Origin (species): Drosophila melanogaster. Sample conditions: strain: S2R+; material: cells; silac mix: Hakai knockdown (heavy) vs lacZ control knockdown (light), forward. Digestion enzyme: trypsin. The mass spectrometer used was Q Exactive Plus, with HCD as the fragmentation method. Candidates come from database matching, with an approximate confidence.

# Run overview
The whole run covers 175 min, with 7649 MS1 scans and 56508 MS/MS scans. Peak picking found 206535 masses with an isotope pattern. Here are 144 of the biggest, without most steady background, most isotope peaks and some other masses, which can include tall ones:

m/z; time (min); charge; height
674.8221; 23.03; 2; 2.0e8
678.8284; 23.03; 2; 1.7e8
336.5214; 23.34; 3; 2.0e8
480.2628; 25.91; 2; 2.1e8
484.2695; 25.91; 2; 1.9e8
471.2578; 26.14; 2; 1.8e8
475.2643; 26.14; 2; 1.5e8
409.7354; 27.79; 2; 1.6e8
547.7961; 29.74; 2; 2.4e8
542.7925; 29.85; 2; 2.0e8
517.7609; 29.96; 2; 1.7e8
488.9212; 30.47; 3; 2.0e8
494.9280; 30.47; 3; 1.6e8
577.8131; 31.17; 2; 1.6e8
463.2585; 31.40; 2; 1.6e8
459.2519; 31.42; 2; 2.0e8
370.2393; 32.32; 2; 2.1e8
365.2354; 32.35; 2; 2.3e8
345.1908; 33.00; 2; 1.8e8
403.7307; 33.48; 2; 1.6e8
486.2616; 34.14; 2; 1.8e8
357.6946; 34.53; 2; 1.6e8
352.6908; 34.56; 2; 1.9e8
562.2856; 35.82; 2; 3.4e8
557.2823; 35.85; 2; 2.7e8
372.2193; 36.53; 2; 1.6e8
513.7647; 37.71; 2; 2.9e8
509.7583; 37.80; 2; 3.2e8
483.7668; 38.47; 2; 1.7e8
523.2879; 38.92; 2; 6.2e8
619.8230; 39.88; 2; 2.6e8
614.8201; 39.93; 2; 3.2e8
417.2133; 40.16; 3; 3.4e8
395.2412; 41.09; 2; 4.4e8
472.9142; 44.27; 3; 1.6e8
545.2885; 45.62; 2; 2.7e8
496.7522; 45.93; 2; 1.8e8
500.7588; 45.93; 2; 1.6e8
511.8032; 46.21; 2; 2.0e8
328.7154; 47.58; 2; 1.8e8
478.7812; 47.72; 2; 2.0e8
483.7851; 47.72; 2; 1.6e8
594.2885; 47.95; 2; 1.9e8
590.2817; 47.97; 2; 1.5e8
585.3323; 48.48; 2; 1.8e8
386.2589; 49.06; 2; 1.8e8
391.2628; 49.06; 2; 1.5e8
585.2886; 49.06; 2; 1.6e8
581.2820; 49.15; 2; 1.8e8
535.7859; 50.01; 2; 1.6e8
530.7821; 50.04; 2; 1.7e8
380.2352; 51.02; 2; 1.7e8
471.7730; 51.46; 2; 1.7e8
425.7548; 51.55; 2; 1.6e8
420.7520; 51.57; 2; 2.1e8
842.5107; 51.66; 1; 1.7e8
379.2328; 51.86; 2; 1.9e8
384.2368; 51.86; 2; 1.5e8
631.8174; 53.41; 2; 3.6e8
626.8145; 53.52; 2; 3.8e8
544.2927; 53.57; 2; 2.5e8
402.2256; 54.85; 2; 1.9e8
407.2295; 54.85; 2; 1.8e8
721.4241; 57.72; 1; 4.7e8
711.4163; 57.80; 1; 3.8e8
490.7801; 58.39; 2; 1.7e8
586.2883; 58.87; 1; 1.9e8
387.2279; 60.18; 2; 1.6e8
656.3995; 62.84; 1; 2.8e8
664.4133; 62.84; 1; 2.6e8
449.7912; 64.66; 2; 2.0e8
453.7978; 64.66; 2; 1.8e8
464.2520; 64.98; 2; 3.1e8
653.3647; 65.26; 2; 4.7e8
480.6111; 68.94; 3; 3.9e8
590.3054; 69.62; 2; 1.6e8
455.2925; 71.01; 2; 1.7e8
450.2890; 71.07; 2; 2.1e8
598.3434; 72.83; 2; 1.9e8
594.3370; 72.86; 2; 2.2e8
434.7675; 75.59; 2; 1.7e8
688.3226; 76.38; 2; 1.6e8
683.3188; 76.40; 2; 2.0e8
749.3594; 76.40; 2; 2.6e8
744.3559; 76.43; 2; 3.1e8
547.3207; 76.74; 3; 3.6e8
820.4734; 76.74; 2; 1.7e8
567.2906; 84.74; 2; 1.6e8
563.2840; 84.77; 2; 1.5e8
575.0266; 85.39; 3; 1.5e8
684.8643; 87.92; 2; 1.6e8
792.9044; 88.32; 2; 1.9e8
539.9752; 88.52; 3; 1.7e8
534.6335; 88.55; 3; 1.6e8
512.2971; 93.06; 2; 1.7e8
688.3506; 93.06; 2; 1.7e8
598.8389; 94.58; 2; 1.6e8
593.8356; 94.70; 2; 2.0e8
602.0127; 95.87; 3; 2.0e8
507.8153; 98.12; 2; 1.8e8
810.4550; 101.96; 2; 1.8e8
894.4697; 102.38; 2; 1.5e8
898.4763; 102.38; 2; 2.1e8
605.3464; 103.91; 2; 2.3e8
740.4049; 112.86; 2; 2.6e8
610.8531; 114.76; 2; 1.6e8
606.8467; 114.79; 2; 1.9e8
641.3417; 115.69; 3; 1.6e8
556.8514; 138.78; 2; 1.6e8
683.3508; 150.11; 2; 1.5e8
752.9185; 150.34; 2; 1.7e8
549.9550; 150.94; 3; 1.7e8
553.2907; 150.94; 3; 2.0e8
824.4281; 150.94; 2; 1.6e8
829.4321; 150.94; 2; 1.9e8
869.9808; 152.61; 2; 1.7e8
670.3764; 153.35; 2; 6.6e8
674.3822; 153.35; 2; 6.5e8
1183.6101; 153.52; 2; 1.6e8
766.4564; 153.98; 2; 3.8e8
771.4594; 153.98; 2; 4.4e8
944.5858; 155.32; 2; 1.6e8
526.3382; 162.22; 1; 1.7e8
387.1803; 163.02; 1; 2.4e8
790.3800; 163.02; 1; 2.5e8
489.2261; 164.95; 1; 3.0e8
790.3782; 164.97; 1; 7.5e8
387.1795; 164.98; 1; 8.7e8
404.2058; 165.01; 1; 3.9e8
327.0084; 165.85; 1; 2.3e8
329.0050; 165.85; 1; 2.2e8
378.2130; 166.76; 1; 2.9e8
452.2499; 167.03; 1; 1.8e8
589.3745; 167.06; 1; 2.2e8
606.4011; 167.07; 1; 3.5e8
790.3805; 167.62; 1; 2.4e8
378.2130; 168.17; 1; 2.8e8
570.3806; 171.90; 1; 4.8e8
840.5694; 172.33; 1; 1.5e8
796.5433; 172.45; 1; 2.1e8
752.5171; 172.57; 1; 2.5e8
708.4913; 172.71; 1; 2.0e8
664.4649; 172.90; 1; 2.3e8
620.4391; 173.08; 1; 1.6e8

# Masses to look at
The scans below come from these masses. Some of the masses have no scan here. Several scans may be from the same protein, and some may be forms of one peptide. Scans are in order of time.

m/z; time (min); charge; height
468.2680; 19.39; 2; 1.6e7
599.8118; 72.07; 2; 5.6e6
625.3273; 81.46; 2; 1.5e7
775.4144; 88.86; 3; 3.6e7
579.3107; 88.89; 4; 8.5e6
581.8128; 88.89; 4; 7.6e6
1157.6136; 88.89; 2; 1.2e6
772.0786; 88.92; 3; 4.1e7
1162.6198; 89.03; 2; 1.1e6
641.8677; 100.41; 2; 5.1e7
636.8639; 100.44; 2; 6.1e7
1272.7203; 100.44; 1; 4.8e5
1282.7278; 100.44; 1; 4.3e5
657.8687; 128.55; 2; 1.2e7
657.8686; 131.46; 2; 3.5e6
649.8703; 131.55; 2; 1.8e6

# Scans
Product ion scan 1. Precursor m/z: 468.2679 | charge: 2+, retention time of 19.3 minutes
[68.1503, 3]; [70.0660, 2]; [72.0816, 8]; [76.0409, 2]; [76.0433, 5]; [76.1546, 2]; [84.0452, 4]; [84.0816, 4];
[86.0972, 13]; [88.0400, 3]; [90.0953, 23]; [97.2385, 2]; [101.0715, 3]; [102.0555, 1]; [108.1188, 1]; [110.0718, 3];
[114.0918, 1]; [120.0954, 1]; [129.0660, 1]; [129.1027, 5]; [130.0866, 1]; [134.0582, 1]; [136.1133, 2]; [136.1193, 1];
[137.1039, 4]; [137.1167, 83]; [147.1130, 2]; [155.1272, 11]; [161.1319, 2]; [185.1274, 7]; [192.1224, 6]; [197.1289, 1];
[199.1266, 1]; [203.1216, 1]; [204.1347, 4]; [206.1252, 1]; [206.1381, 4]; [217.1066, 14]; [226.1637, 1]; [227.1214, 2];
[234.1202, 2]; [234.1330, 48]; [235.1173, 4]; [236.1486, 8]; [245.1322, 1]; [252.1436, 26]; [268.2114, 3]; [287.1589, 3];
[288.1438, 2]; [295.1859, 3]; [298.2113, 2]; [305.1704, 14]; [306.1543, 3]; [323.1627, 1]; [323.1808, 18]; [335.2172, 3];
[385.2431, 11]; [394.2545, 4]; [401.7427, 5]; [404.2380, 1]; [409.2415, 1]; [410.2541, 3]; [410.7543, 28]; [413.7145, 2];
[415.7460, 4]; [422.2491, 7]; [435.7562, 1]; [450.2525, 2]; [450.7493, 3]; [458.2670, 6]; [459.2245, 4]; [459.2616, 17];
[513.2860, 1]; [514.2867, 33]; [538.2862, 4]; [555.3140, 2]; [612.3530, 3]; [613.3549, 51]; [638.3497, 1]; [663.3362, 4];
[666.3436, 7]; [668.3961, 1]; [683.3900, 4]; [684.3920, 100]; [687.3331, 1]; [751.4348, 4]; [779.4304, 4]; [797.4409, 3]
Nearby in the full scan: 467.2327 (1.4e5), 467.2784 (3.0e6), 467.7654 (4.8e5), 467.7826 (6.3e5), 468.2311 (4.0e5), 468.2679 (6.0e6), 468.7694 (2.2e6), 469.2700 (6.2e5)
Peak annotations:
* 185.1274 = y1 +R(+10.01)
* 298.2113 = y2 +L
* 385.2431 = y3 +S
* 514.2867 = y4 +E
* 613.3549 = y5 +V
* 684.3920 = y6 +A
* 410.7543 = y7²⁺ +K(+8.01)
* 252.1436 = b2 +DK(+8.01)
* 323.1808 = b3 +A
* 422.2491 = b4 +V
* 234.1330 = b2-H2O
* 235.1173 = b2-NH3
* 305.1704 = b3-H2O
* 306.1543 = b3-NH3
* 404.2380 = b4-H2O
* 88.0400 = a1
* 295.1859 = a3
* 394.2545 = a4
* 459.2616 = precursor-H2O²⁺
* 72.0816 = imm(V)
* 84.0452 = imm(E-H2O)
* 86.0972 = imm(L/I)
* 102.0555 = imm(E)
Putative peptide: DK(+8.01)AVESLR(+10.01) (0.99)
Source protein: Serine/threonine-protein phosphatase PP2A 65 kDa regulatory subunit (Pp2A-29B, P36179)

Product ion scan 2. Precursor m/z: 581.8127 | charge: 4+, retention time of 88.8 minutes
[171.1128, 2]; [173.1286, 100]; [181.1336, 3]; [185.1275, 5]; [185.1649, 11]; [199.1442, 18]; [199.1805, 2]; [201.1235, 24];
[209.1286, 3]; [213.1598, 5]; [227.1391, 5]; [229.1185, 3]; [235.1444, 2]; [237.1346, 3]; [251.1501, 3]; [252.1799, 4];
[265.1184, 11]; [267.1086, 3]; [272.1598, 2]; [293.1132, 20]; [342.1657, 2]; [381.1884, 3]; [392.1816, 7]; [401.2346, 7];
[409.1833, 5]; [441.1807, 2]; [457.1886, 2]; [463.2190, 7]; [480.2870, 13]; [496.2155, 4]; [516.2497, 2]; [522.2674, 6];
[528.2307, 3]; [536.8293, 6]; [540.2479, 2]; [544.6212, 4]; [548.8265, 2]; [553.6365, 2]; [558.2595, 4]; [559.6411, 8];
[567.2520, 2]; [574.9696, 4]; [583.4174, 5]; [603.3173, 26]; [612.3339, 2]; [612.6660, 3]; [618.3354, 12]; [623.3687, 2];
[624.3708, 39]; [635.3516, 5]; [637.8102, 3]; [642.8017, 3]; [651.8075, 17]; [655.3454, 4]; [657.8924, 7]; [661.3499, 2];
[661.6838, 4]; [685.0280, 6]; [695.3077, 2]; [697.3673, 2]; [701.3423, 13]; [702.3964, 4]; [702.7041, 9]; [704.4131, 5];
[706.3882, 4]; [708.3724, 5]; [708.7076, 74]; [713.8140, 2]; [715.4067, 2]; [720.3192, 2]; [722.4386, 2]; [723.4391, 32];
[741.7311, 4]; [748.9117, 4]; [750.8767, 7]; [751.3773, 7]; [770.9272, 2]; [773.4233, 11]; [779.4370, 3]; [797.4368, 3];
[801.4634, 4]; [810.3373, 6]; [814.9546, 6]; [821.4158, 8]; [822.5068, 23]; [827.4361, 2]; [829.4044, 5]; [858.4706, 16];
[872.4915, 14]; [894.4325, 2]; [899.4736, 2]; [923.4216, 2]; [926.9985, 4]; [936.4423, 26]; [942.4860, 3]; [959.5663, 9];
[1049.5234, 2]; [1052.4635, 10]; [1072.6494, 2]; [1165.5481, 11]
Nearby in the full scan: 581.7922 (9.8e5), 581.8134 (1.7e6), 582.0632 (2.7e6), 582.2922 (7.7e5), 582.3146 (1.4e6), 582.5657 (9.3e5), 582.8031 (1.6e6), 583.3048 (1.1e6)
Peak annotations:
* 185.1275 = y1 +R(+10.01)
* 624.3708 = y5
* 723.4391 = y6 +V
* 822.5068 = y7 +V
* 959.5663 = y8 +H
* 480.2870 = y8²⁺
* 1072.6494 = y9 +I
* 536.8293 = y9²⁺
* 401.2346 = y10³⁺ +E
* 657.8924 = y11²⁺ +L
* 715.4067 = y12²⁺ +D
* 779.4370 = y13²⁺ +Q
* 814.9546 = y14²⁺ +A
* 858.4706 = y15²⁺ +S
* 926.9985 = y16²⁺ +H
* 618.3354 = y16³⁺
* 661.3499 = y17³⁺ +E
* 685.0280 = y18³⁺ +A
* 708.7076 = y19³⁺ +A
* 741.7311 = y20³⁺ +V
* 201.1235 = b2 +TV
* 272.1598 = b3 +A
* 770.9272 = y13-NH3²⁺
* 173.1286 = a2
* 171.1128 = int(VA)
* 199.1442 = int(VV)
* 229.1185 = int(DL)
* 237.1346 = int(HV)
* 251.1501 = int(IH)
* 267.1086 = int(EH)
* 409.1833 = int(AAEH)
* 661.6838 = y17³⁺ M+1
Putative peptide: TVAAEHSAQDLEIHVVPTLQR(+10.01) (0.99)
Source protein: Serine/threonine-protein phosphatase PP2A 65 kDa regulatory subunit (Pp2A-29B, P36179)

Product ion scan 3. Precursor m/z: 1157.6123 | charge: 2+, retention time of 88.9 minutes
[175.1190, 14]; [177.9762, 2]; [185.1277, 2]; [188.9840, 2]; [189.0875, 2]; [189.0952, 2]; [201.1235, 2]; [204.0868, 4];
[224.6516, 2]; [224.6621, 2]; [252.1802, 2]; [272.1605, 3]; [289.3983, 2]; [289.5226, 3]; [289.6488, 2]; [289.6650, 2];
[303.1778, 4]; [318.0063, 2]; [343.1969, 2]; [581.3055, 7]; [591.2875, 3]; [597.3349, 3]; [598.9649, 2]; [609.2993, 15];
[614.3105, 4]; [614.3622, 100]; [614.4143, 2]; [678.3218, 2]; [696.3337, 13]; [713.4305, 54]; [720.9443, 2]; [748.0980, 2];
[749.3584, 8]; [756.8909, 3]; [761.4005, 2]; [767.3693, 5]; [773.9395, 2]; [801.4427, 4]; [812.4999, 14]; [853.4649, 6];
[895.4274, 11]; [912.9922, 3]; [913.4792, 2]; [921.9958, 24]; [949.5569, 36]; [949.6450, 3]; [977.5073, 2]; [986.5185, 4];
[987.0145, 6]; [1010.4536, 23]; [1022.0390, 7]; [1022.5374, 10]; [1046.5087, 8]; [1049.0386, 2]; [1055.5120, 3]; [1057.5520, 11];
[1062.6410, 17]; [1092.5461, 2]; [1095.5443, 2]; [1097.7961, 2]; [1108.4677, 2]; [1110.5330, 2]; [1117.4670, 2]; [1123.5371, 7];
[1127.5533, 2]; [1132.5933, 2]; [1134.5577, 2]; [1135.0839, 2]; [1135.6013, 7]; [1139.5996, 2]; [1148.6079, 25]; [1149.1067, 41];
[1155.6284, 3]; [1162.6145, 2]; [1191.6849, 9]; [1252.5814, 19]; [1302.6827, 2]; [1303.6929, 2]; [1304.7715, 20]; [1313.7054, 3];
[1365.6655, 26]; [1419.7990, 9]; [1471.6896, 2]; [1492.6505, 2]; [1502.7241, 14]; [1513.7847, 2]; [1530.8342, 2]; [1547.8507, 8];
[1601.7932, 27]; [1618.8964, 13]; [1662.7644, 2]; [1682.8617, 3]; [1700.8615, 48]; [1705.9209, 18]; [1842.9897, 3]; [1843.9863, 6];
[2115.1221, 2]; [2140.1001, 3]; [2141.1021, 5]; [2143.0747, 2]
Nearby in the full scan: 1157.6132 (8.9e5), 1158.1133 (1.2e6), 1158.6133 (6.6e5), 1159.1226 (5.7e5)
Relative to scan 2, this peptide measures about 10.01 Da lighter. Recurring here: scan 2's b2 and b3. Shifted by that mass: that scan's y1 to 175.1190, y5 to 614.3622, y6 to 713.4305, y7 to 812.4999, y8 to 949.5569.
Peak annotations:
* 175.1190 = y1 +R
* 303.1778 = y2 +Q
* 614.3622 = y5 +PTL
* 713.4305 = y6 +V
* 812.4999 = y7 +V
* 949.5569 = y8 +H
* 1062.6410 = y9 +I
* 1191.6849 = y10 +E
* 1304.7715 = y11 +L
* 1419.7990 = y12 +D
* 1547.8507 = y13 +Q
* 1618.8964 = y14 +A
* 1705.9209 = y15 +S
* 853.4649 = y15²⁺
* 1842.9897 = y16 +H
* 921.9958 = y16²⁺
* 986.5185 = y17²⁺ +E
* 1022.0390 = y18²⁺ +A
* 1057.5520 = y19²⁺ +A
* 201.1235 = b2 +TV
* 272.1605 = b3 +A
* 343.1969 = b4 +A
* 609.2993 = b6 +EH
* 696.3337 = b7 +S
* 767.3693 = b8 +A
* 895.4274 = b9 +Q
* 1010.4536 = b10 +D
* 1123.5371 = b11 +L
* 1252.5814 = b12 +E
* 1365.6655 = b13 +I
* 1502.7241 = b14 +H
* 1601.7932 = b15 +V
* 1700.8615 = b16 +V
* 2140.1001 = b20
* 597.3349 = y5-NH3
* 1530.8342 = y13-NH3
* 801.4427 = y14-NH3²⁺
* 912.9922 = y16-H2O²⁺
* 913.4792 = y16-NH3²⁺
* 977.5073 = y17-H2O²⁺
* 1049.0386 = y19-NH3²⁺
* 591.2875 = b6-H2O
* 678.3218 = b7-H2O
* 749.3584 = b8-H2O
* 1682.8617 = b16-H2O
* 581.3055 = a6
* 1095.5443 = a11
* 1148.6079 = precursor-H2O²⁺
* 1149.1067 = precursor-NH3²⁺
* 987.0145 = y17²⁺ M+1
* 1022.5374 = y18²⁺ M+1
* 1843.9863 = y16 M+1
* 2141.1021 = b20 M+1
Putative peptide: TVAAEHSAQDLEIHVVPTLQR (0.99)
Source protein: Serine/threonine-protein phosphatase PP2A 65 kDa regulatory subunit (Pp2A-29B, P36179)

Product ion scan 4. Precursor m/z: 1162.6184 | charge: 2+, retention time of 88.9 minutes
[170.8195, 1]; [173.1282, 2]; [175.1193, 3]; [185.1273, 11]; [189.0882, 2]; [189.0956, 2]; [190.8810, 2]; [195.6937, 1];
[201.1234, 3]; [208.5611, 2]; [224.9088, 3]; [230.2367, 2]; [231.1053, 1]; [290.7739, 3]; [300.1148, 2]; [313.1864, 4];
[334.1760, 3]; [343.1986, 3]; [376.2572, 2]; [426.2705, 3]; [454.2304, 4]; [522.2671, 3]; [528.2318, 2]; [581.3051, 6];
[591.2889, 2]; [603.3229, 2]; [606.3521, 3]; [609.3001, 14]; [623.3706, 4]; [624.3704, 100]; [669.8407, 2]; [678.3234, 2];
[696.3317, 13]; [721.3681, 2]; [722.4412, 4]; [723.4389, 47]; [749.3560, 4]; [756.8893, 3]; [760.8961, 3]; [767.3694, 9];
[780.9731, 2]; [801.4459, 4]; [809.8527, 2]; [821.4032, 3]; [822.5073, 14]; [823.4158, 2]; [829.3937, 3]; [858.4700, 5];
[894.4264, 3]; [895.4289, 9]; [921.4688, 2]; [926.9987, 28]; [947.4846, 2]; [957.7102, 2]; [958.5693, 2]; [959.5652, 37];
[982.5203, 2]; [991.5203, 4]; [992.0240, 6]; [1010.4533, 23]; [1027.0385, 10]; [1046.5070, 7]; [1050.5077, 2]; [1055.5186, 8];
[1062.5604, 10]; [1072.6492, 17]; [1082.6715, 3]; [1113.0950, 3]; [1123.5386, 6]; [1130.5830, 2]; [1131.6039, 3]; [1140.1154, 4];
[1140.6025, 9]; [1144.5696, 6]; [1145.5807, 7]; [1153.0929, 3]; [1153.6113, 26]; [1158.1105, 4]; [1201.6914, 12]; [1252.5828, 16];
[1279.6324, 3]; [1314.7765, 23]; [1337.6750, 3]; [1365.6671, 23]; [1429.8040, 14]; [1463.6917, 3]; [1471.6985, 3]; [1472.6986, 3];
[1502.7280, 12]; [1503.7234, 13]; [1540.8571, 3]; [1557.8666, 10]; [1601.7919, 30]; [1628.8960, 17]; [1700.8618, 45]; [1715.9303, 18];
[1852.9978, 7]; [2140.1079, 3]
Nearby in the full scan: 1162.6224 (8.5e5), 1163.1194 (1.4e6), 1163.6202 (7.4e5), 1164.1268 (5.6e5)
The same neutral mass as scan 2, in a different charge state and at about the same time. Shared peaks include that scan's y1, y5, y6, y7, y8, y9, y15²⁺ and y16²⁺.
Peak annotations:
* 185.1273 = y1 +R(+10.01)
* 313.1864 = y2 +Q
* 426.2705 = y3 +L
* 624.3704 = y5 +PT
* 723.4389 = y6 +V
* 822.5073 = y7 +V
* 959.5652 = y8 +H
* 1072.6492 = y9 +I
* 1201.6914 = y10 +E
* 1314.7765 = y11 +L
* 1429.8040 = y12 +D
* 1557.8666 = y13 +Q
* 1628.8960 = y14 +A
* 1715.9303 = y15 +S
* 858.4700 = y15²⁺
* 1852.9978 = y16 +H
* 926.9987 = y16²⁺
* 991.5203 = y17²⁺ +E
* 1027.0385 = y18²⁺ +A
* 1062.5604 = y19²⁺ +A
* 201.1234 = b2 +TV
* 343.1986 = b4 +AA
* 609.3001 = b6 +EH
* 696.3317 = b7 +S
* 767.3694 = b8 +A
* 895.4289 = b9 +Q
* 1010.4533 = b10 +D
* 1123.5386 = b11 +L
* 1252.5828 = b12 +E
* 1365.6671 = b13 +I
* 1502.7280 = b14 +H
* 1601.7919 = b15 +V
* 1700.8618 = b16 +V
* 2140.1079 = b20
* 982.5203 = y17-H2O²⁺
* 454.2304 = b5-H2O
* 591.2889 = b6-H2O
* 678.3234 = b7-H2O
* 749.3560 = b8-H2O
* 173.1282 = a2
* 581.3051 = a6
* 1337.6750 = a13
* 1153.6113 = precursor-H2O²⁺
* 992.0240 = y17²⁺ M+1
* 1503.7234 = b14 M+1
Putative peptide: TVAAEHSAQDLEIHVVPTLQR(+10.01) (0.99)
Source protein: Serine/threonine-protein phosphatase PP2A 65 kDa regulatory subunit (Pp2A-29B, P36179)

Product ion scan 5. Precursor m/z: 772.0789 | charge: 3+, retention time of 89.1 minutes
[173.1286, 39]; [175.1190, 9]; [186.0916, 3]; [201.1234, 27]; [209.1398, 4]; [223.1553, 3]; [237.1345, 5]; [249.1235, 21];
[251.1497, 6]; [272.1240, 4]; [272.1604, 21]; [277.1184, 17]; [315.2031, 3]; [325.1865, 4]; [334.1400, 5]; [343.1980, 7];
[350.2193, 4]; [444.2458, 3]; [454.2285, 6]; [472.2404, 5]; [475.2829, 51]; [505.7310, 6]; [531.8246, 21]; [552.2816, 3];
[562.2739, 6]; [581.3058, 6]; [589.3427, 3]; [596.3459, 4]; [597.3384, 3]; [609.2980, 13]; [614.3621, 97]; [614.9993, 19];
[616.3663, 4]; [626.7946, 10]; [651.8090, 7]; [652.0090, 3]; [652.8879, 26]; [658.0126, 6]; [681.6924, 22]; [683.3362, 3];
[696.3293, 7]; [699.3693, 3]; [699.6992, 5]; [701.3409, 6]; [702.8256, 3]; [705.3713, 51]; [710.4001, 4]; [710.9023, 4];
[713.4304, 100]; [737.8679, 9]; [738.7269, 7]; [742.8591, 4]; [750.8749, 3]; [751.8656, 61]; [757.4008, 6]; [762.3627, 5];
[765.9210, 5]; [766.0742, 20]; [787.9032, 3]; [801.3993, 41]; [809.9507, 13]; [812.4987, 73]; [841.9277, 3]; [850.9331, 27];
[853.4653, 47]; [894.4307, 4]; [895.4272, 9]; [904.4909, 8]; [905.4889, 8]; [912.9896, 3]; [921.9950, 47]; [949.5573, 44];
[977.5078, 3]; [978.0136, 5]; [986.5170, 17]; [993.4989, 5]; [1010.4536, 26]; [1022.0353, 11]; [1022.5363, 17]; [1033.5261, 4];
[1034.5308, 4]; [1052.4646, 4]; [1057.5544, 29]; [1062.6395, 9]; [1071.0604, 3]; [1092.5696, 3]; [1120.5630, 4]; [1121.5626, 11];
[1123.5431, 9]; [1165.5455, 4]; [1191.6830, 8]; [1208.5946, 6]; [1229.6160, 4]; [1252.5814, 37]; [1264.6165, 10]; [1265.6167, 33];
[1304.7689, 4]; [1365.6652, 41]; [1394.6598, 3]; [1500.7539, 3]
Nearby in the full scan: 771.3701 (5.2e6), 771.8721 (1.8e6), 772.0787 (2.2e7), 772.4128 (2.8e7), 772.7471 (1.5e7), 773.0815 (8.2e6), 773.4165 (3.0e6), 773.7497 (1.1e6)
The same neutral mass as scan 3, at another charge and at about the same time. Recurring here: scan 3's y9, y10, y11, y15²⁺, y16²⁺, y17²⁺, y18²⁺ and y19²⁺.
Peak annotations:
* 175.1190 = y1 +R
* 614.3621 = y5
* 713.4304 = y6 +V
* 812.4987 = y7 +V
* 949.5573 = y8 +H
* 475.2829 = y8²⁺
* 1062.6395 = y9 +I
* 531.8246 = y9²⁺
* 1191.6830 = y10 +E
* 596.3459 = y10²⁺
* 1304.7689 = y11 +L
* 652.8879 = y11²⁺
* 710.4001 = y12²⁺ +D
* 809.9507 = y14²⁺ +AQ
* 853.4653 = y15²⁺ +S
* 921.9950 = y16²⁺ +H
* 986.5170 = y17²⁺ +E
* 1022.0353 = y18²⁺ +A
* 681.6924 = y18³⁺
* 1057.5544 = y19²⁺ +A
* 705.3713 = y19³⁺
* 201.1234 = b2 +TV
* 272.1604 = b3 +A
* 343.1980 = b4 +A
* 472.2404 = b5 +E
* 609.2980 = b6 +H
* 696.3293 = b7 +S
* 895.4272 = b9 +AQ
* 1010.4536 = b10 +D
* 505.7310 = b10²⁺
* 1123.5431 = b11 +L
* 562.2739 = b11²⁺
* 1252.5814 = b12 +E
* 626.7946 = b12²⁺
* 1365.6652 = b13 +I
* 683.3362 = b13²⁺
* 751.8656 = b14²⁺ +H
* 801.3993 = b15²⁺ +V
* 850.9331 = b16²⁺ +V
* 597.3384 = y5-NH3
* 765.9210 = y13-NH3²⁺
* 912.9896 = y16-H2O²⁺
* 977.5078 = y17-H2O²⁺
* 325.1865 = b4-H2O
* 454.2285 = b5-H2O
* 742.8591 = b14-H2O²⁺
* 841.9277 = b16-H2O²⁺
* 173.1286 = a2
* 315.2031 = a4
* 444.2458 = a5
* 581.3058 = a6
* 766.0742 = precursor-H2O³⁺
* 209.1398 = int(HV-CO)
* 223.1553 = int(IH-CO)
* 237.1345 = int(HV)
* 251.1497 = int(IH)
* 272.1240 = int(AAE)
* 350.2193 = int(IHV)
* 710.9023 = y12²⁺ M+1
* 978.0136 = y17-H2O²⁺ M+1
* 1022.5363 = y18²⁺ M+1
Putative peptide: TVAAEHSAQDLEIHVVPTLQR (0.99)
Source protein: Serine/threonine-protein phosphatase PP2A 65 kDa regulatory subunit (Pp2A-29B, P36179)

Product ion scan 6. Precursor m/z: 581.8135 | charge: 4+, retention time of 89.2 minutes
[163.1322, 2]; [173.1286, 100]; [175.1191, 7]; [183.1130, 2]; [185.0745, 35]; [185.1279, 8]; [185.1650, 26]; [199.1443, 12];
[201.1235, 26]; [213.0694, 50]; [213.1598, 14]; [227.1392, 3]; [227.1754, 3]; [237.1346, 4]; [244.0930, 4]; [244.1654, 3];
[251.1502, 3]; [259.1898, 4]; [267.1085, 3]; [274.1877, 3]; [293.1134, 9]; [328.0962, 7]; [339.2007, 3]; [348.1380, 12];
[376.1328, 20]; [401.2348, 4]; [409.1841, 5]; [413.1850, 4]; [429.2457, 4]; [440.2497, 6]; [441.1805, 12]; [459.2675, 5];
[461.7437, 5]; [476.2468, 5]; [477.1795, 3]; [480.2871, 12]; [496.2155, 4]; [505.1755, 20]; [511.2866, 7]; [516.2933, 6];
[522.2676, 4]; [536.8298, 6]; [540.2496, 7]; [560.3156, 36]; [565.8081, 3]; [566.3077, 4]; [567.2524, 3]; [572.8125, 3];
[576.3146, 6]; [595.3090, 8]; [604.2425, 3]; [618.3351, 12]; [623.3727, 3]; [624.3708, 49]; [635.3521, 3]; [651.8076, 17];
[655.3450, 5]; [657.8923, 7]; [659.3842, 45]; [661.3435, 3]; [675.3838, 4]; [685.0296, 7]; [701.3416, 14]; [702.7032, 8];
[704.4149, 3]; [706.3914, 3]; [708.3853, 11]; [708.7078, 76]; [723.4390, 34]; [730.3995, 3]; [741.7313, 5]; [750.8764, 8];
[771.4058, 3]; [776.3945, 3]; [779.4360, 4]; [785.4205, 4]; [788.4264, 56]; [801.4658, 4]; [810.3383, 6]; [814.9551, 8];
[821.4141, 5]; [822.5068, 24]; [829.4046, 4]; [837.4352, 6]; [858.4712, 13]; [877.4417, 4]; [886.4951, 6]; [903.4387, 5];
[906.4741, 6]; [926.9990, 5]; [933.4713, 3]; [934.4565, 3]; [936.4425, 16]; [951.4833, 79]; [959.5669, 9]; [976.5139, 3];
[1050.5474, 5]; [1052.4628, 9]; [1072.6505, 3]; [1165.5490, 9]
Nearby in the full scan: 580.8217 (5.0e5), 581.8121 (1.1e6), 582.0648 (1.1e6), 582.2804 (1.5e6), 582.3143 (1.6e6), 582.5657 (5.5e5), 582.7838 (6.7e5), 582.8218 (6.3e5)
Same neutral mass as scan 4, at another charge and at about the same time. Shared peaks include that scan's y1, y5, y6, y7, y8, y9, y15²⁺ and y16²⁺.
Peak annotations:
* 185.1279 = y1 +R(+10.01)
* 624.3708 = y5
* 723.4390 = y6 +V
* 822.5068 = y7 +V
* 959.5669 = y8 +H
* 480.2871 = y8²⁺
* 1072.6505 = y9 +I
* 536.8298 = y9²⁺
* 401.2348 = y10³⁺ +E
* 657.8923 = y11²⁺ +L
* 779.4360 = y13²⁺ +QD
* 814.9551 = y14²⁺ +A
* 858.4712 = y15²⁺ +S
* 926.9990 = y16²⁺ +H
* 618.3351 = y16³⁺
* 661.3435 = y17³⁺ +E
* 685.0296 = y18³⁺ +A
* 708.7078 = y19³⁺ +A
* 741.7313 = y20³⁺ +V
* 201.1235 = b2 +TV
* 183.1130 = b2-H2O
* 173.1286 = a2
* 244.1654 = a3
* 409.1841 = int(AAEH)
* 440.2497 = int(PTLQ)
Putative peptide: TVAAEHSAQDLEIHVVPTLQR(+10.01) (0.99)
Source protein: Serine/threonine-protein phosphatase PP2A 65 kDa regulatory subunit (Pp2A-29B, P36179)

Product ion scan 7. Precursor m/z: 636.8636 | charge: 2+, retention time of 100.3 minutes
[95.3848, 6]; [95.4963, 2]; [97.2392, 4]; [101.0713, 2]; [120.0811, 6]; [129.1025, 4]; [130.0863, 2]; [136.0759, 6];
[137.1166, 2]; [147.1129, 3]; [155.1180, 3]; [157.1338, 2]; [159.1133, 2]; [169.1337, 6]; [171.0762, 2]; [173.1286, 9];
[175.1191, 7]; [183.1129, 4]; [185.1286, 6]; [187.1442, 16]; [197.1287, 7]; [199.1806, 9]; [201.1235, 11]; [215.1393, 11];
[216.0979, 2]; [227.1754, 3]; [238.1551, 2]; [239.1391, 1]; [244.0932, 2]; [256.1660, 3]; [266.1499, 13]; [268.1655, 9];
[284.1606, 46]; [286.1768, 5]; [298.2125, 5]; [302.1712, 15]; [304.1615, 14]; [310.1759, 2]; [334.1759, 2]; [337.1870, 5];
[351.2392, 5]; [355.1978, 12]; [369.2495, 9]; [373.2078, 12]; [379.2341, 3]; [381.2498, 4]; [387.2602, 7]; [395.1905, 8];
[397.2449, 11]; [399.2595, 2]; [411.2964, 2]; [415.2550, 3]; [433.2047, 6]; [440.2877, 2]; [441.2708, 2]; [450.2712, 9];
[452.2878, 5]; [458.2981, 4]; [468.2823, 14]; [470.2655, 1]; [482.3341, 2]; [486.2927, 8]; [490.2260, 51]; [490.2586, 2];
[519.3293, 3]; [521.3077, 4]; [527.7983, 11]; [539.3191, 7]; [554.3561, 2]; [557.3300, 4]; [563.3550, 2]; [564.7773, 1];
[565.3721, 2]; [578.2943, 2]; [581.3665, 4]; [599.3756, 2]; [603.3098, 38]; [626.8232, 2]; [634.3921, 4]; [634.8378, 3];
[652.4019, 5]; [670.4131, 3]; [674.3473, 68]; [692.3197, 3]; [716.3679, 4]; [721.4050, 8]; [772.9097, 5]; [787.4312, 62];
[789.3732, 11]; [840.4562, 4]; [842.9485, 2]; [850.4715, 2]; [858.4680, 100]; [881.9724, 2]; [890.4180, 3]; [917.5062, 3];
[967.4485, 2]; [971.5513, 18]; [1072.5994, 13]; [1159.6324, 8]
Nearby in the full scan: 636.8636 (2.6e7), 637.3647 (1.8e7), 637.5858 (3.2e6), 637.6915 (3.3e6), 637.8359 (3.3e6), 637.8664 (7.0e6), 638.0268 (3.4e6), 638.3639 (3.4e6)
Peak annotations:
* 175.1191 = y1 +R
* 304.1615 = y2 +E
* 433.2047 = y3 +E
* 490.2260 = y4 +G
* 603.3098 = y5 +L
* 674.3473 = y6 +A
* 787.4312 = y7 +L
* 858.4680 = y8 +A
* 971.5513 = y9 +I
* 1072.5994 = y10 +T
* 1159.6324 = y11 +S
* 201.1235 = b2 +LS
* 302.1712 = b3 +T
* 415.2550 = b4 +I
* 486.2927 = b5 +A
* 599.3756 = b6 +L
* 670.4131 = b7 +A
* 840.4562 = y8-H2O
* 527.7983 = y10-H2O²⁺
* 183.1129 = b2-H2O
* 284.1606 = b3-H2O
* 397.2449 = b4-H2O
* 468.2823 = b5-H2O
* 581.3665 = b6-H2O
* 652.4019 = b7-H2O
* 173.1286 = a2
* 387.2602 = a4
* 458.2981 = a5
* 157.1338 = int(IA-CO)
* 185.1286 = int(IA)
* 187.1442 = int(TI-CO)
* 197.1287 = int(TI-H2O)
* 215.1393 = int(TI)
* 256.1660 = int(ALA)
* 268.1655 = int(TIA-H2O)
* 286.1768 = int(TIA)
* 298.2125 = int(IAL)
* 369.2495 = int(IALA)
* 373.2078 = int(STIA)
* 399.2595 = int(TIAL)
Putative peptide: LSTIALALGEER (0.99)
Source protein: Serine/threonine-protein phosphatase PP2A 65 kDa regulatory subunit (Pp2A-29B, P36179)

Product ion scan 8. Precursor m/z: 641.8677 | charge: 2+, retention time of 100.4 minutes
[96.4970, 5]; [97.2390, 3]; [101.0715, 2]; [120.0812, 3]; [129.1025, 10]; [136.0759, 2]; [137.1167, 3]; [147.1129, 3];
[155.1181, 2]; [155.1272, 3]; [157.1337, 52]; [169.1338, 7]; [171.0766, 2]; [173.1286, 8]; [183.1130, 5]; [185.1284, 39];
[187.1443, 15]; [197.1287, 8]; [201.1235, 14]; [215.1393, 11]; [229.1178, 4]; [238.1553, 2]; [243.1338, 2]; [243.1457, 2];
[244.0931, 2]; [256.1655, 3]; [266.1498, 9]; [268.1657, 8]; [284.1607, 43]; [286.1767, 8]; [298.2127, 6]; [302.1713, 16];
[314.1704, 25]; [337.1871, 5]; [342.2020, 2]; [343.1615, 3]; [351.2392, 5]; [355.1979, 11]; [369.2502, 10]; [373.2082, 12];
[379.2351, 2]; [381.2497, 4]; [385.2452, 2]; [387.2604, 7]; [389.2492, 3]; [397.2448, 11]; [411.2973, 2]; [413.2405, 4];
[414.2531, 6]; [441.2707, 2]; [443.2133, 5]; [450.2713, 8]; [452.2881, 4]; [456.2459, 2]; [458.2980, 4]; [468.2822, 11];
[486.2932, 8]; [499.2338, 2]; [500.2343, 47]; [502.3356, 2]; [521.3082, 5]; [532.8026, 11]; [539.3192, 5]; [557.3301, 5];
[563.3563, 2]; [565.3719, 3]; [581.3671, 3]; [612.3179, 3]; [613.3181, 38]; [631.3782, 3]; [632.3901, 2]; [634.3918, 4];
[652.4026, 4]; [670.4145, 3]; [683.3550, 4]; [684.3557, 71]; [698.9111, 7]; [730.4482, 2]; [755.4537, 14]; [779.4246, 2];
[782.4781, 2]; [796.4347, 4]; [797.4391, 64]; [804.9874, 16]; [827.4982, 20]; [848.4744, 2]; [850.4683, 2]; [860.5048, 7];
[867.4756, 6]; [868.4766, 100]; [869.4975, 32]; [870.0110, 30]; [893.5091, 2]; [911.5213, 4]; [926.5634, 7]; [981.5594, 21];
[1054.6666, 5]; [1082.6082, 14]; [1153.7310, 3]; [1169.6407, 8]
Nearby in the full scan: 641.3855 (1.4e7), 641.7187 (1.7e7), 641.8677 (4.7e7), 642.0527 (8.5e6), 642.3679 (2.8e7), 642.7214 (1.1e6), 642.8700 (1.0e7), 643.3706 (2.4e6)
Relative to scan 7, this peptide measures about 10.01 Da heavier. The peaks in common include scan 7's b2, b3, b5 and b7. Moved by the same mass: scan 7's y1 to 185.1284, y2 to 314.1704, y3 to 443.2133, y4 to 500.2343, y5 to 613.3181.
Peak annotations:
* 185.1284 = y1 +R(+10.01)
* 314.1704 = y2 +E
* 443.2133 = y3 +E
* 500.2343 = y4 +G
* 613.3181 = y5 +L
* 684.3557 = y6 +A
* 797.4391 = y7 +L
* 868.4766 = y8 +A
* 981.5594 = y9 +I
* 1082.6082 = y10 +T
* 1169.6407 = y11 +S
* 201.1235 = b2 +LS
* 302.1713 = b3 +T
* 486.2932 = b5 +IA
* 670.4145 = b7 +LA
* 779.4246 = y7-H2O
* 850.4683 = y8-H2O
* 532.8026 = y10-H2O²⁺
* 183.1130 = b2-H2O
* 284.1607 = b3-H2O
* 397.2448 = b4-H2O
* 468.2822 = b5-H2O
* 581.3671 = b6-H2O
* 652.4026 = b7-H2O
* 173.1286 = a2
* 458.2980 = a5
* 187.1443 = int(TI-CO)
* 197.1287 = int(TI-H2O)
* 215.1393 = int(TI)
* 256.1655 = int(ALA)
* 268.1657 = int(TIA-H2O)
* 286.1767 = int(TIA)
* 298.2127 = int(IAL)
* 369.2502 = int(IALA)
* 373.2082 = int(STIA)
Putative peptide: LSTIALALGEER(+10.01) (0.99)
Source protein: Serine/threonine-protein phosphatase PP2A 65 kDa regulatory subunit (Pp2A-29B, P36179)

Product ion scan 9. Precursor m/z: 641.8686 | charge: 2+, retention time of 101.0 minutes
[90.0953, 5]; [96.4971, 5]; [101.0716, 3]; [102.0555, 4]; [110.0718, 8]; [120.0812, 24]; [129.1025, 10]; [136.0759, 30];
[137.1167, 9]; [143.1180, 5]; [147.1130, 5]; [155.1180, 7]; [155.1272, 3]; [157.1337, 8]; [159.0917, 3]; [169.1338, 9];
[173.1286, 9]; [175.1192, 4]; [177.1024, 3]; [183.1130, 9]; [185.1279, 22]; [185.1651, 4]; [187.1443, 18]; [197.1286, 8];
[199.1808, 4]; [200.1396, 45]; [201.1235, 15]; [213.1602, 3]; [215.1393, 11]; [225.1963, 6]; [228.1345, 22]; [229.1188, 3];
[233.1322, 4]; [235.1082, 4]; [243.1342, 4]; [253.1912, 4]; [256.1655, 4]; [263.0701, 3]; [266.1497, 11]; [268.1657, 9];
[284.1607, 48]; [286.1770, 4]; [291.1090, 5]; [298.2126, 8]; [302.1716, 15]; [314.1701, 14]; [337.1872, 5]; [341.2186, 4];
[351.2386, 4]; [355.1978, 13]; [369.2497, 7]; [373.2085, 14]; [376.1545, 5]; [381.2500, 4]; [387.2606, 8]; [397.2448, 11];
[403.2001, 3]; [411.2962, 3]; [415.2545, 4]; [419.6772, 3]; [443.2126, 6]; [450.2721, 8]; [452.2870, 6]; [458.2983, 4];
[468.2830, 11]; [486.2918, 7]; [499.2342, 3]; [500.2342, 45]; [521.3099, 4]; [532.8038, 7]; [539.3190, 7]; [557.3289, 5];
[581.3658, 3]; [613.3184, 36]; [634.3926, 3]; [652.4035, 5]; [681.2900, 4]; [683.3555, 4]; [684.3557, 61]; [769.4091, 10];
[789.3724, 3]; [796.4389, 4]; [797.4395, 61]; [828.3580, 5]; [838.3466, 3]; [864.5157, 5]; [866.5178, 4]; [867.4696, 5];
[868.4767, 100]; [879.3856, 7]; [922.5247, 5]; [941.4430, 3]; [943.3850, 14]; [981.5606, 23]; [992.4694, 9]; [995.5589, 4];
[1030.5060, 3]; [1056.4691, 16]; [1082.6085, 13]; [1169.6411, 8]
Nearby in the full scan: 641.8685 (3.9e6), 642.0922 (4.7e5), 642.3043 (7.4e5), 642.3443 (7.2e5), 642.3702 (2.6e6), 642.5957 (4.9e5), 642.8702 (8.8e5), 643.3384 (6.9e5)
Same precursor as scan 8. Shared peaks include scan 8's y4, y5, y6, y7, y8, y9, y10 and y11.
Peak annotations:
* 185.1279 = y1 +R(+10.01)
* 314.1701 = y2 +E
* 443.2126 = y3 +E
* 500.2342 = y4 +G
* 613.3184 = y5 +L
* 684.3557 = y6 +A
* 797.4395 = y7 +L
* 868.4767 = y8 +A
* 981.5606 = y9 +I
* 1082.6085 = y10 +T
* 1169.6411 = y11 +S
* 201.1235 = b2 +LS
* 302.1716 = b3 +T
* 415.2545 = b4 +I
* 486.2918 = b5 +A
* 532.8038 = y10-H2O²⁺
* 183.1130 = b2-H2O
* 284.1607 = b3-H2O
* 397.2448 = b4-H2O
* 468.2830 = b5-H2O
* 581.3658 = b6-H2O
* 652.4035 = b7-H2O
* 173.1286 = a2
* 387.2606 = a4
* 458.2983 = a5
* 187.1443 = int(TI-CO)
* 197.1286 = int(TI-H2O)
* 215.1393 = int(TI)
* 256.1655 = int(ALA)
* 268.1657 = int(TIA-H2O)
* 286.1770 = int(TIA)
* 298.2126 = int(IAL)
* 369.2497 = int(IALA)
* 373.2085 = int(STIA)
* 102.0555 = imm(E)
Putative peptide: LSTIALALGEER(+10.01) (0.99)
Source protein: Serine/threonine-protein phosphatase PP2A 65 kDa regulatory subunit (Pp2A-29B, P36179)

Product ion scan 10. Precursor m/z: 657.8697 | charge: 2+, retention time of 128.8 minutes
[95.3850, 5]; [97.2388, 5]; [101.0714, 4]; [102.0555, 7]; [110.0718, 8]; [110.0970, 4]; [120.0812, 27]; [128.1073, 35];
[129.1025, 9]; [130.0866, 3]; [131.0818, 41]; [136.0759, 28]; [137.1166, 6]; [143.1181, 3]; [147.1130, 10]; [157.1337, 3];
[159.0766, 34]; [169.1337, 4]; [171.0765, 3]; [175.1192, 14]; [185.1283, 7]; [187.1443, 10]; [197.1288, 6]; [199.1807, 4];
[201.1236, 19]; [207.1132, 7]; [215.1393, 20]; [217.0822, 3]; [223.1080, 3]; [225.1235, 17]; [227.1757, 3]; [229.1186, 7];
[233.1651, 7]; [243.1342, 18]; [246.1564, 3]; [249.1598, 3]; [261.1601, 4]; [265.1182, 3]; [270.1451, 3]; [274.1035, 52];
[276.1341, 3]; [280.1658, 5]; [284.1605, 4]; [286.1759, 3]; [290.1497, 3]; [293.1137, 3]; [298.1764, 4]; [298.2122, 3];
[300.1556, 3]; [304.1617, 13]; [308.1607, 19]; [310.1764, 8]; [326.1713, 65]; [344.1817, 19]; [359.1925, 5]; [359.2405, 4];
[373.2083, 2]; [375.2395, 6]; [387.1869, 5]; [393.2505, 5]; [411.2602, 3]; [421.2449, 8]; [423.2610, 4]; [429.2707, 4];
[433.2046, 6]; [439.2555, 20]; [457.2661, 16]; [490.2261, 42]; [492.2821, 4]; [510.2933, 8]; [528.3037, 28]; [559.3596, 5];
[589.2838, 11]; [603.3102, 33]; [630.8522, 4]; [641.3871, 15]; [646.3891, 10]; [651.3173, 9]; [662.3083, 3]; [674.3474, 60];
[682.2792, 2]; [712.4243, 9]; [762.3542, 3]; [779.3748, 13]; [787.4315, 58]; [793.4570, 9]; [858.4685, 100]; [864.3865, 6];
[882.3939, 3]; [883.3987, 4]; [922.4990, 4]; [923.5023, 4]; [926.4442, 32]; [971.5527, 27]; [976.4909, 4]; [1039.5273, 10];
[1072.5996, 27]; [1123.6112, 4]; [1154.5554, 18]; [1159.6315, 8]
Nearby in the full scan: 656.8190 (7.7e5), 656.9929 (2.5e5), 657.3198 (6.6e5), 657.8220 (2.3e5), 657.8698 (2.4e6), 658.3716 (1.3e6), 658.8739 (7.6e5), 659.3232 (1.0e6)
Against scan 7, this peptide measures about 42.01 Da heavier. Shared peaks include scan 7's y4, y5, y6, y7, y8, y9, y10 and y11. Moved by the same mass: that scan's b2 to 243.1342, b3 to 344.1817, b4 to 457.2661, b5 to 528.3037, b6 to 641.3871.
Peak annotations:
* 175.1192 = y1 +R
* 304.1617 = y2 +E
* 433.2046 = y3 +E
* 490.2261 = y4 +G
* 603.3102 = y5 +L
* 674.3474 = y6 +A
* 787.4315 = y7 +L
* 858.4685 = y8 +A
* 971.5527 = y9 +I
* 1072.5996 = y10 +T
* 1159.6315 = y11 +S
* 243.1342 = b2 +(+42.01)-LS
* 344.1817 = b3 +T
* 457.2661 = b4 +I
* 528.3037 = b5 +A
* 641.3871 = b6 +L
* 712.4243 = b7 +A
* 225.1235 = b2-H2O
* 326.1713 = b3-H2O
* 439.2555 = b4-H2O
* 510.2933 = b5-H2O
* 128.1073 = a1
* 215.1393 = a2
* 429.2707 = a4
* 157.1337 = int(IA-CO)
* 185.1283 = int(IA)
* 286.1759 = int(TIA)
* 298.2122 = int(IAL)
* 300.1556 = int(LGE)
* 373.2083 = int(STIA)
* 102.0555 = imm(E)
Putative peptide: (+42.01)-LSTIALALGEER (0.85)
Source protein: Serine/threonine-protein phosphatase PP2A 65 kDa regulatory subunit (Pp2A-29B, P36179)

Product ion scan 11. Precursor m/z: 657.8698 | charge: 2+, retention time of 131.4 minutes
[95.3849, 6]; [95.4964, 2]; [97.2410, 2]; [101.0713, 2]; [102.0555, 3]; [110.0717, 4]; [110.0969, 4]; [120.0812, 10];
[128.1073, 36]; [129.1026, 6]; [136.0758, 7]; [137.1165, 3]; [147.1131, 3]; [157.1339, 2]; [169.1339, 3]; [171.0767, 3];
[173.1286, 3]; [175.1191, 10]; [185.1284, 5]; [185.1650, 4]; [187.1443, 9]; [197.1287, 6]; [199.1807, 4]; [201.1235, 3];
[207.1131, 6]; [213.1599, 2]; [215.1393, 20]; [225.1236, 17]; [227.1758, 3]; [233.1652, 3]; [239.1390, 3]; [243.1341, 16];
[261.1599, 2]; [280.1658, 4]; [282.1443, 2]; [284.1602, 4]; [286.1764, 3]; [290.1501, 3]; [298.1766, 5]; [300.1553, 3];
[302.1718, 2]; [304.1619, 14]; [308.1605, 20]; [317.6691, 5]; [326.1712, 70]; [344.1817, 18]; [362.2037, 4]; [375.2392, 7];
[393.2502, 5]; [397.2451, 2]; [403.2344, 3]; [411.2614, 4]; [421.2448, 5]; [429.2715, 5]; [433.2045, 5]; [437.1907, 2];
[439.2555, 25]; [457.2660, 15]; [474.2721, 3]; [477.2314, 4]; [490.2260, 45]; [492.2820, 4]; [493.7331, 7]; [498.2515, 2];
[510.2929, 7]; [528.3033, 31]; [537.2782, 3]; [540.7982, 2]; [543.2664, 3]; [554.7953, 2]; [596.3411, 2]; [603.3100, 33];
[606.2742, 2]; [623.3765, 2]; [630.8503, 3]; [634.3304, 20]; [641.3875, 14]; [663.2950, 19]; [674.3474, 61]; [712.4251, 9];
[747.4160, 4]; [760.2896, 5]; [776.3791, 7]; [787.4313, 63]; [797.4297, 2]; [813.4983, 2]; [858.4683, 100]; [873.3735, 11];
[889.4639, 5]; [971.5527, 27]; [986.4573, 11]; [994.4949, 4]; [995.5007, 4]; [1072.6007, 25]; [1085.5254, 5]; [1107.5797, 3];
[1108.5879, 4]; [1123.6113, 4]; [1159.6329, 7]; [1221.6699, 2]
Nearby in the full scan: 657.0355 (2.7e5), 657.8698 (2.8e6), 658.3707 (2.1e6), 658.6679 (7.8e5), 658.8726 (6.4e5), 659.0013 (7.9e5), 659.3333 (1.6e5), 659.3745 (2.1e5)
The same precursor as scan 10, but 3 min later. Shared peaks include scan 10's y4, y5, y6, y7, y8, y9, y10 and y11.
Peak annotations:
* 175.1191 = y1 +R
* 304.1619 = y2 +E
* 433.2045 = y3 +E
* 490.2260 = y4 +G
* 603.3100 = y5 +L
* 674.3474 = y6 +A
* 787.4313 = y7 +L
* 858.4683 = y8 +A
* 971.5527 = y9 +I
* 1072.6007 = y10 +T
* 1159.6329 = y11 +S
* 243.1341 = b2 +(+42.01)-LS
* 344.1817 = b3 +T
* 457.2660 = b4 +I
* 528.3033 = b5 +A
* 641.3875 = b6 +L
* 712.4251 = b7 +A
* 225.1236 = b2-H2O
* 326.1712 = b3-H2O
* 439.2555 = b4-H2O
* 510.2929 = b5-H2O
* 623.3765 = b6-H2O
* 128.1073 = a1
* 215.1393 = a2
* 429.2715 = a4
* 157.1339 = int(IA-CO)
* 185.1284 = int(IA)
* 282.1443 = int(LGE-H2O)
* 284.1602 = int(STI-H2O)
* 286.1764 = int(TIA)
* 300.1553 = int(LGE)
* 302.1718 = int(STI)
* 102.0555 = imm(E)
Putative peptide: (+42.01)-LSTIALALGEER (0.90)
Source protein: Serine/threonine-protein phosphatase PP2A 65 kDa regulatory subunit (Pp2A-29B, P36179)

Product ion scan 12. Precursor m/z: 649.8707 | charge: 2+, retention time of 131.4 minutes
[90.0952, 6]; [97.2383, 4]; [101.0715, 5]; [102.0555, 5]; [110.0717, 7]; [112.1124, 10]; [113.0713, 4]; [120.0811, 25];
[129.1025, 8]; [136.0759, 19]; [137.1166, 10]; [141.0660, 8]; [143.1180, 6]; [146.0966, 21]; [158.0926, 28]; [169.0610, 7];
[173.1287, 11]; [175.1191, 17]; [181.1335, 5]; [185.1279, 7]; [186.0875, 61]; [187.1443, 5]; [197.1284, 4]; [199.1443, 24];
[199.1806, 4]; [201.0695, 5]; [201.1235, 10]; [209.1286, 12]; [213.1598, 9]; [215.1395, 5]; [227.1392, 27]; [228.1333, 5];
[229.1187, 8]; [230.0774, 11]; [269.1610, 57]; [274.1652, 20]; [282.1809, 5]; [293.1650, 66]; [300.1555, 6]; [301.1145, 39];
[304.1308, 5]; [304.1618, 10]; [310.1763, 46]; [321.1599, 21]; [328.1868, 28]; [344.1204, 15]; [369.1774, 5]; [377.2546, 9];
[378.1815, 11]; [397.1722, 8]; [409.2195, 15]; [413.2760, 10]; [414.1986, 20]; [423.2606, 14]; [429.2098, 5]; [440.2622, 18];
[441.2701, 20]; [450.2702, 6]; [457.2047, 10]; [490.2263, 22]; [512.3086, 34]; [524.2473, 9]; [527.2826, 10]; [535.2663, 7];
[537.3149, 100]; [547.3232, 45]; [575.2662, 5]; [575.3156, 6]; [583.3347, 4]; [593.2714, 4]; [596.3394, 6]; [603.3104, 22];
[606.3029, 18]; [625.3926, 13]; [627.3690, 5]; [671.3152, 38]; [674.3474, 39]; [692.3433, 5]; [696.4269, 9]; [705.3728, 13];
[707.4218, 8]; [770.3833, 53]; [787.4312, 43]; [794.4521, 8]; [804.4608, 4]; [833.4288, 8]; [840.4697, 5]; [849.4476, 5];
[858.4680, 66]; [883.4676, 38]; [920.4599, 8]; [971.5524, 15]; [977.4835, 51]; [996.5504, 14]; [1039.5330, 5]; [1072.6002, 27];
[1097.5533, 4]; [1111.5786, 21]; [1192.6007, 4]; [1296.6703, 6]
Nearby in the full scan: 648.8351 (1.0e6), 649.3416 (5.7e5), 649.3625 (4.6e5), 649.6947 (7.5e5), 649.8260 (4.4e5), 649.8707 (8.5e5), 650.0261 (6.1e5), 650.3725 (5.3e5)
Against scan 7, the neutral mass is about 26.01 Da heavier. Shared peaks include that scan's y2, y4, y5, y6, y7, y8, y9 and y10. Shifted by that mass: that scan's b2 to 227.1392, b3 to 328.1868, b4 to 441.2701, b5 to 512.3086, b6 to 625.3926.
Peak annotations:
* 175.1191 = y1 +R
* 304.1618 = y2 +E
* 490.2263 = y4 +GE
* 603.3104 = y5 +L
* 674.3474 = y6 +A
* 787.4312 = y7 +L
* 858.4680 = y8 +A
* 971.5524 = y9 +I
* 1072.6002 = y10 +T
* 227.1392 = b2 +(+26.02)-LS
* 328.1868 = b3 +T
* 441.2701 = b4 +I
* 512.3086 = b5 +A
* 625.3926 = b6 +L
* 696.4269 = b7 +A
* 158.0926 = y1-NH3
* 209.1286 = b2-H2O
* 310.1763 = b3-H2O
* 423.2606 = b4-H2O
* 112.1124 = a1
* 199.1443 = a2
* 413.2760 = a4
* 300.1555 = int(LGE)
* 102.0555 = imm(E)
Putative peptide: (+26.02)-LSTIALALGEER (0.85)
Source protein: Serine/threonine-protein phosphatase PP2A 65 kDa regulatory subunit (Pp2A-29B, P36179)

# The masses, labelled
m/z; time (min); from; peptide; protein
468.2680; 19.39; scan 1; DK(+8.01)AVESLR(+10.01); Pp2A-29B
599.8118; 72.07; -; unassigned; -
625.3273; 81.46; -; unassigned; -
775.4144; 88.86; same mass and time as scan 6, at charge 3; TVAAEHSAQDLEIHVVPTLQR(+10.01); Pp2A-29B
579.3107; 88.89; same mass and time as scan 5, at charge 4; TVAAEHSAQDLEIHVVPTLQR; Pp2A-29B
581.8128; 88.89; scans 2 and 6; TVAAEHSAQDLEIHVVPTLQR(+10.01); Pp2A-29B
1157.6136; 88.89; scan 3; TVAAEHSAQDLEIHVVPTLQR; Pp2A-29B
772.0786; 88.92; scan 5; TVAAEHSAQDLEIHVVPTLQR; Pp2A-29B
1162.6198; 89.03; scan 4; TVAAEHSAQDLEIHVVPTLQR(+10.01); Pp2A-29B
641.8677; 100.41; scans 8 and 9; LSTIALALGEER(+10.01); Pp2A-29B
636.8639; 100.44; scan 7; LSTIALALGEER; Pp2A-29B
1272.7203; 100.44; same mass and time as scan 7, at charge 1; LSTIALALGEER; Pp2A-29B
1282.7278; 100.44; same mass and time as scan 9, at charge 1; LSTIALALGEER(+10.01); Pp2A-29B
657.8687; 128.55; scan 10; (+42.01)-LSTIALALGEER; Pp2A-29B
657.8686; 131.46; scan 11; (+42.01)-LSTIALALGEER; Pp2A-29B
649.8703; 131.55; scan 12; (+26.02)-LSTIALALGEER; Pp2A-29B

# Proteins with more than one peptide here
- Scans 1, 2, 3, 4, 5, 6, 7, 8, 9, 10, 11 and 12: 3 peptides of Serine/threonine-protein phosphatase PP2A 65 kDa regulatory subunit (Pp2A-29B, P36179). These scans cover residues 37-48 and 108-136 of its 591 residues.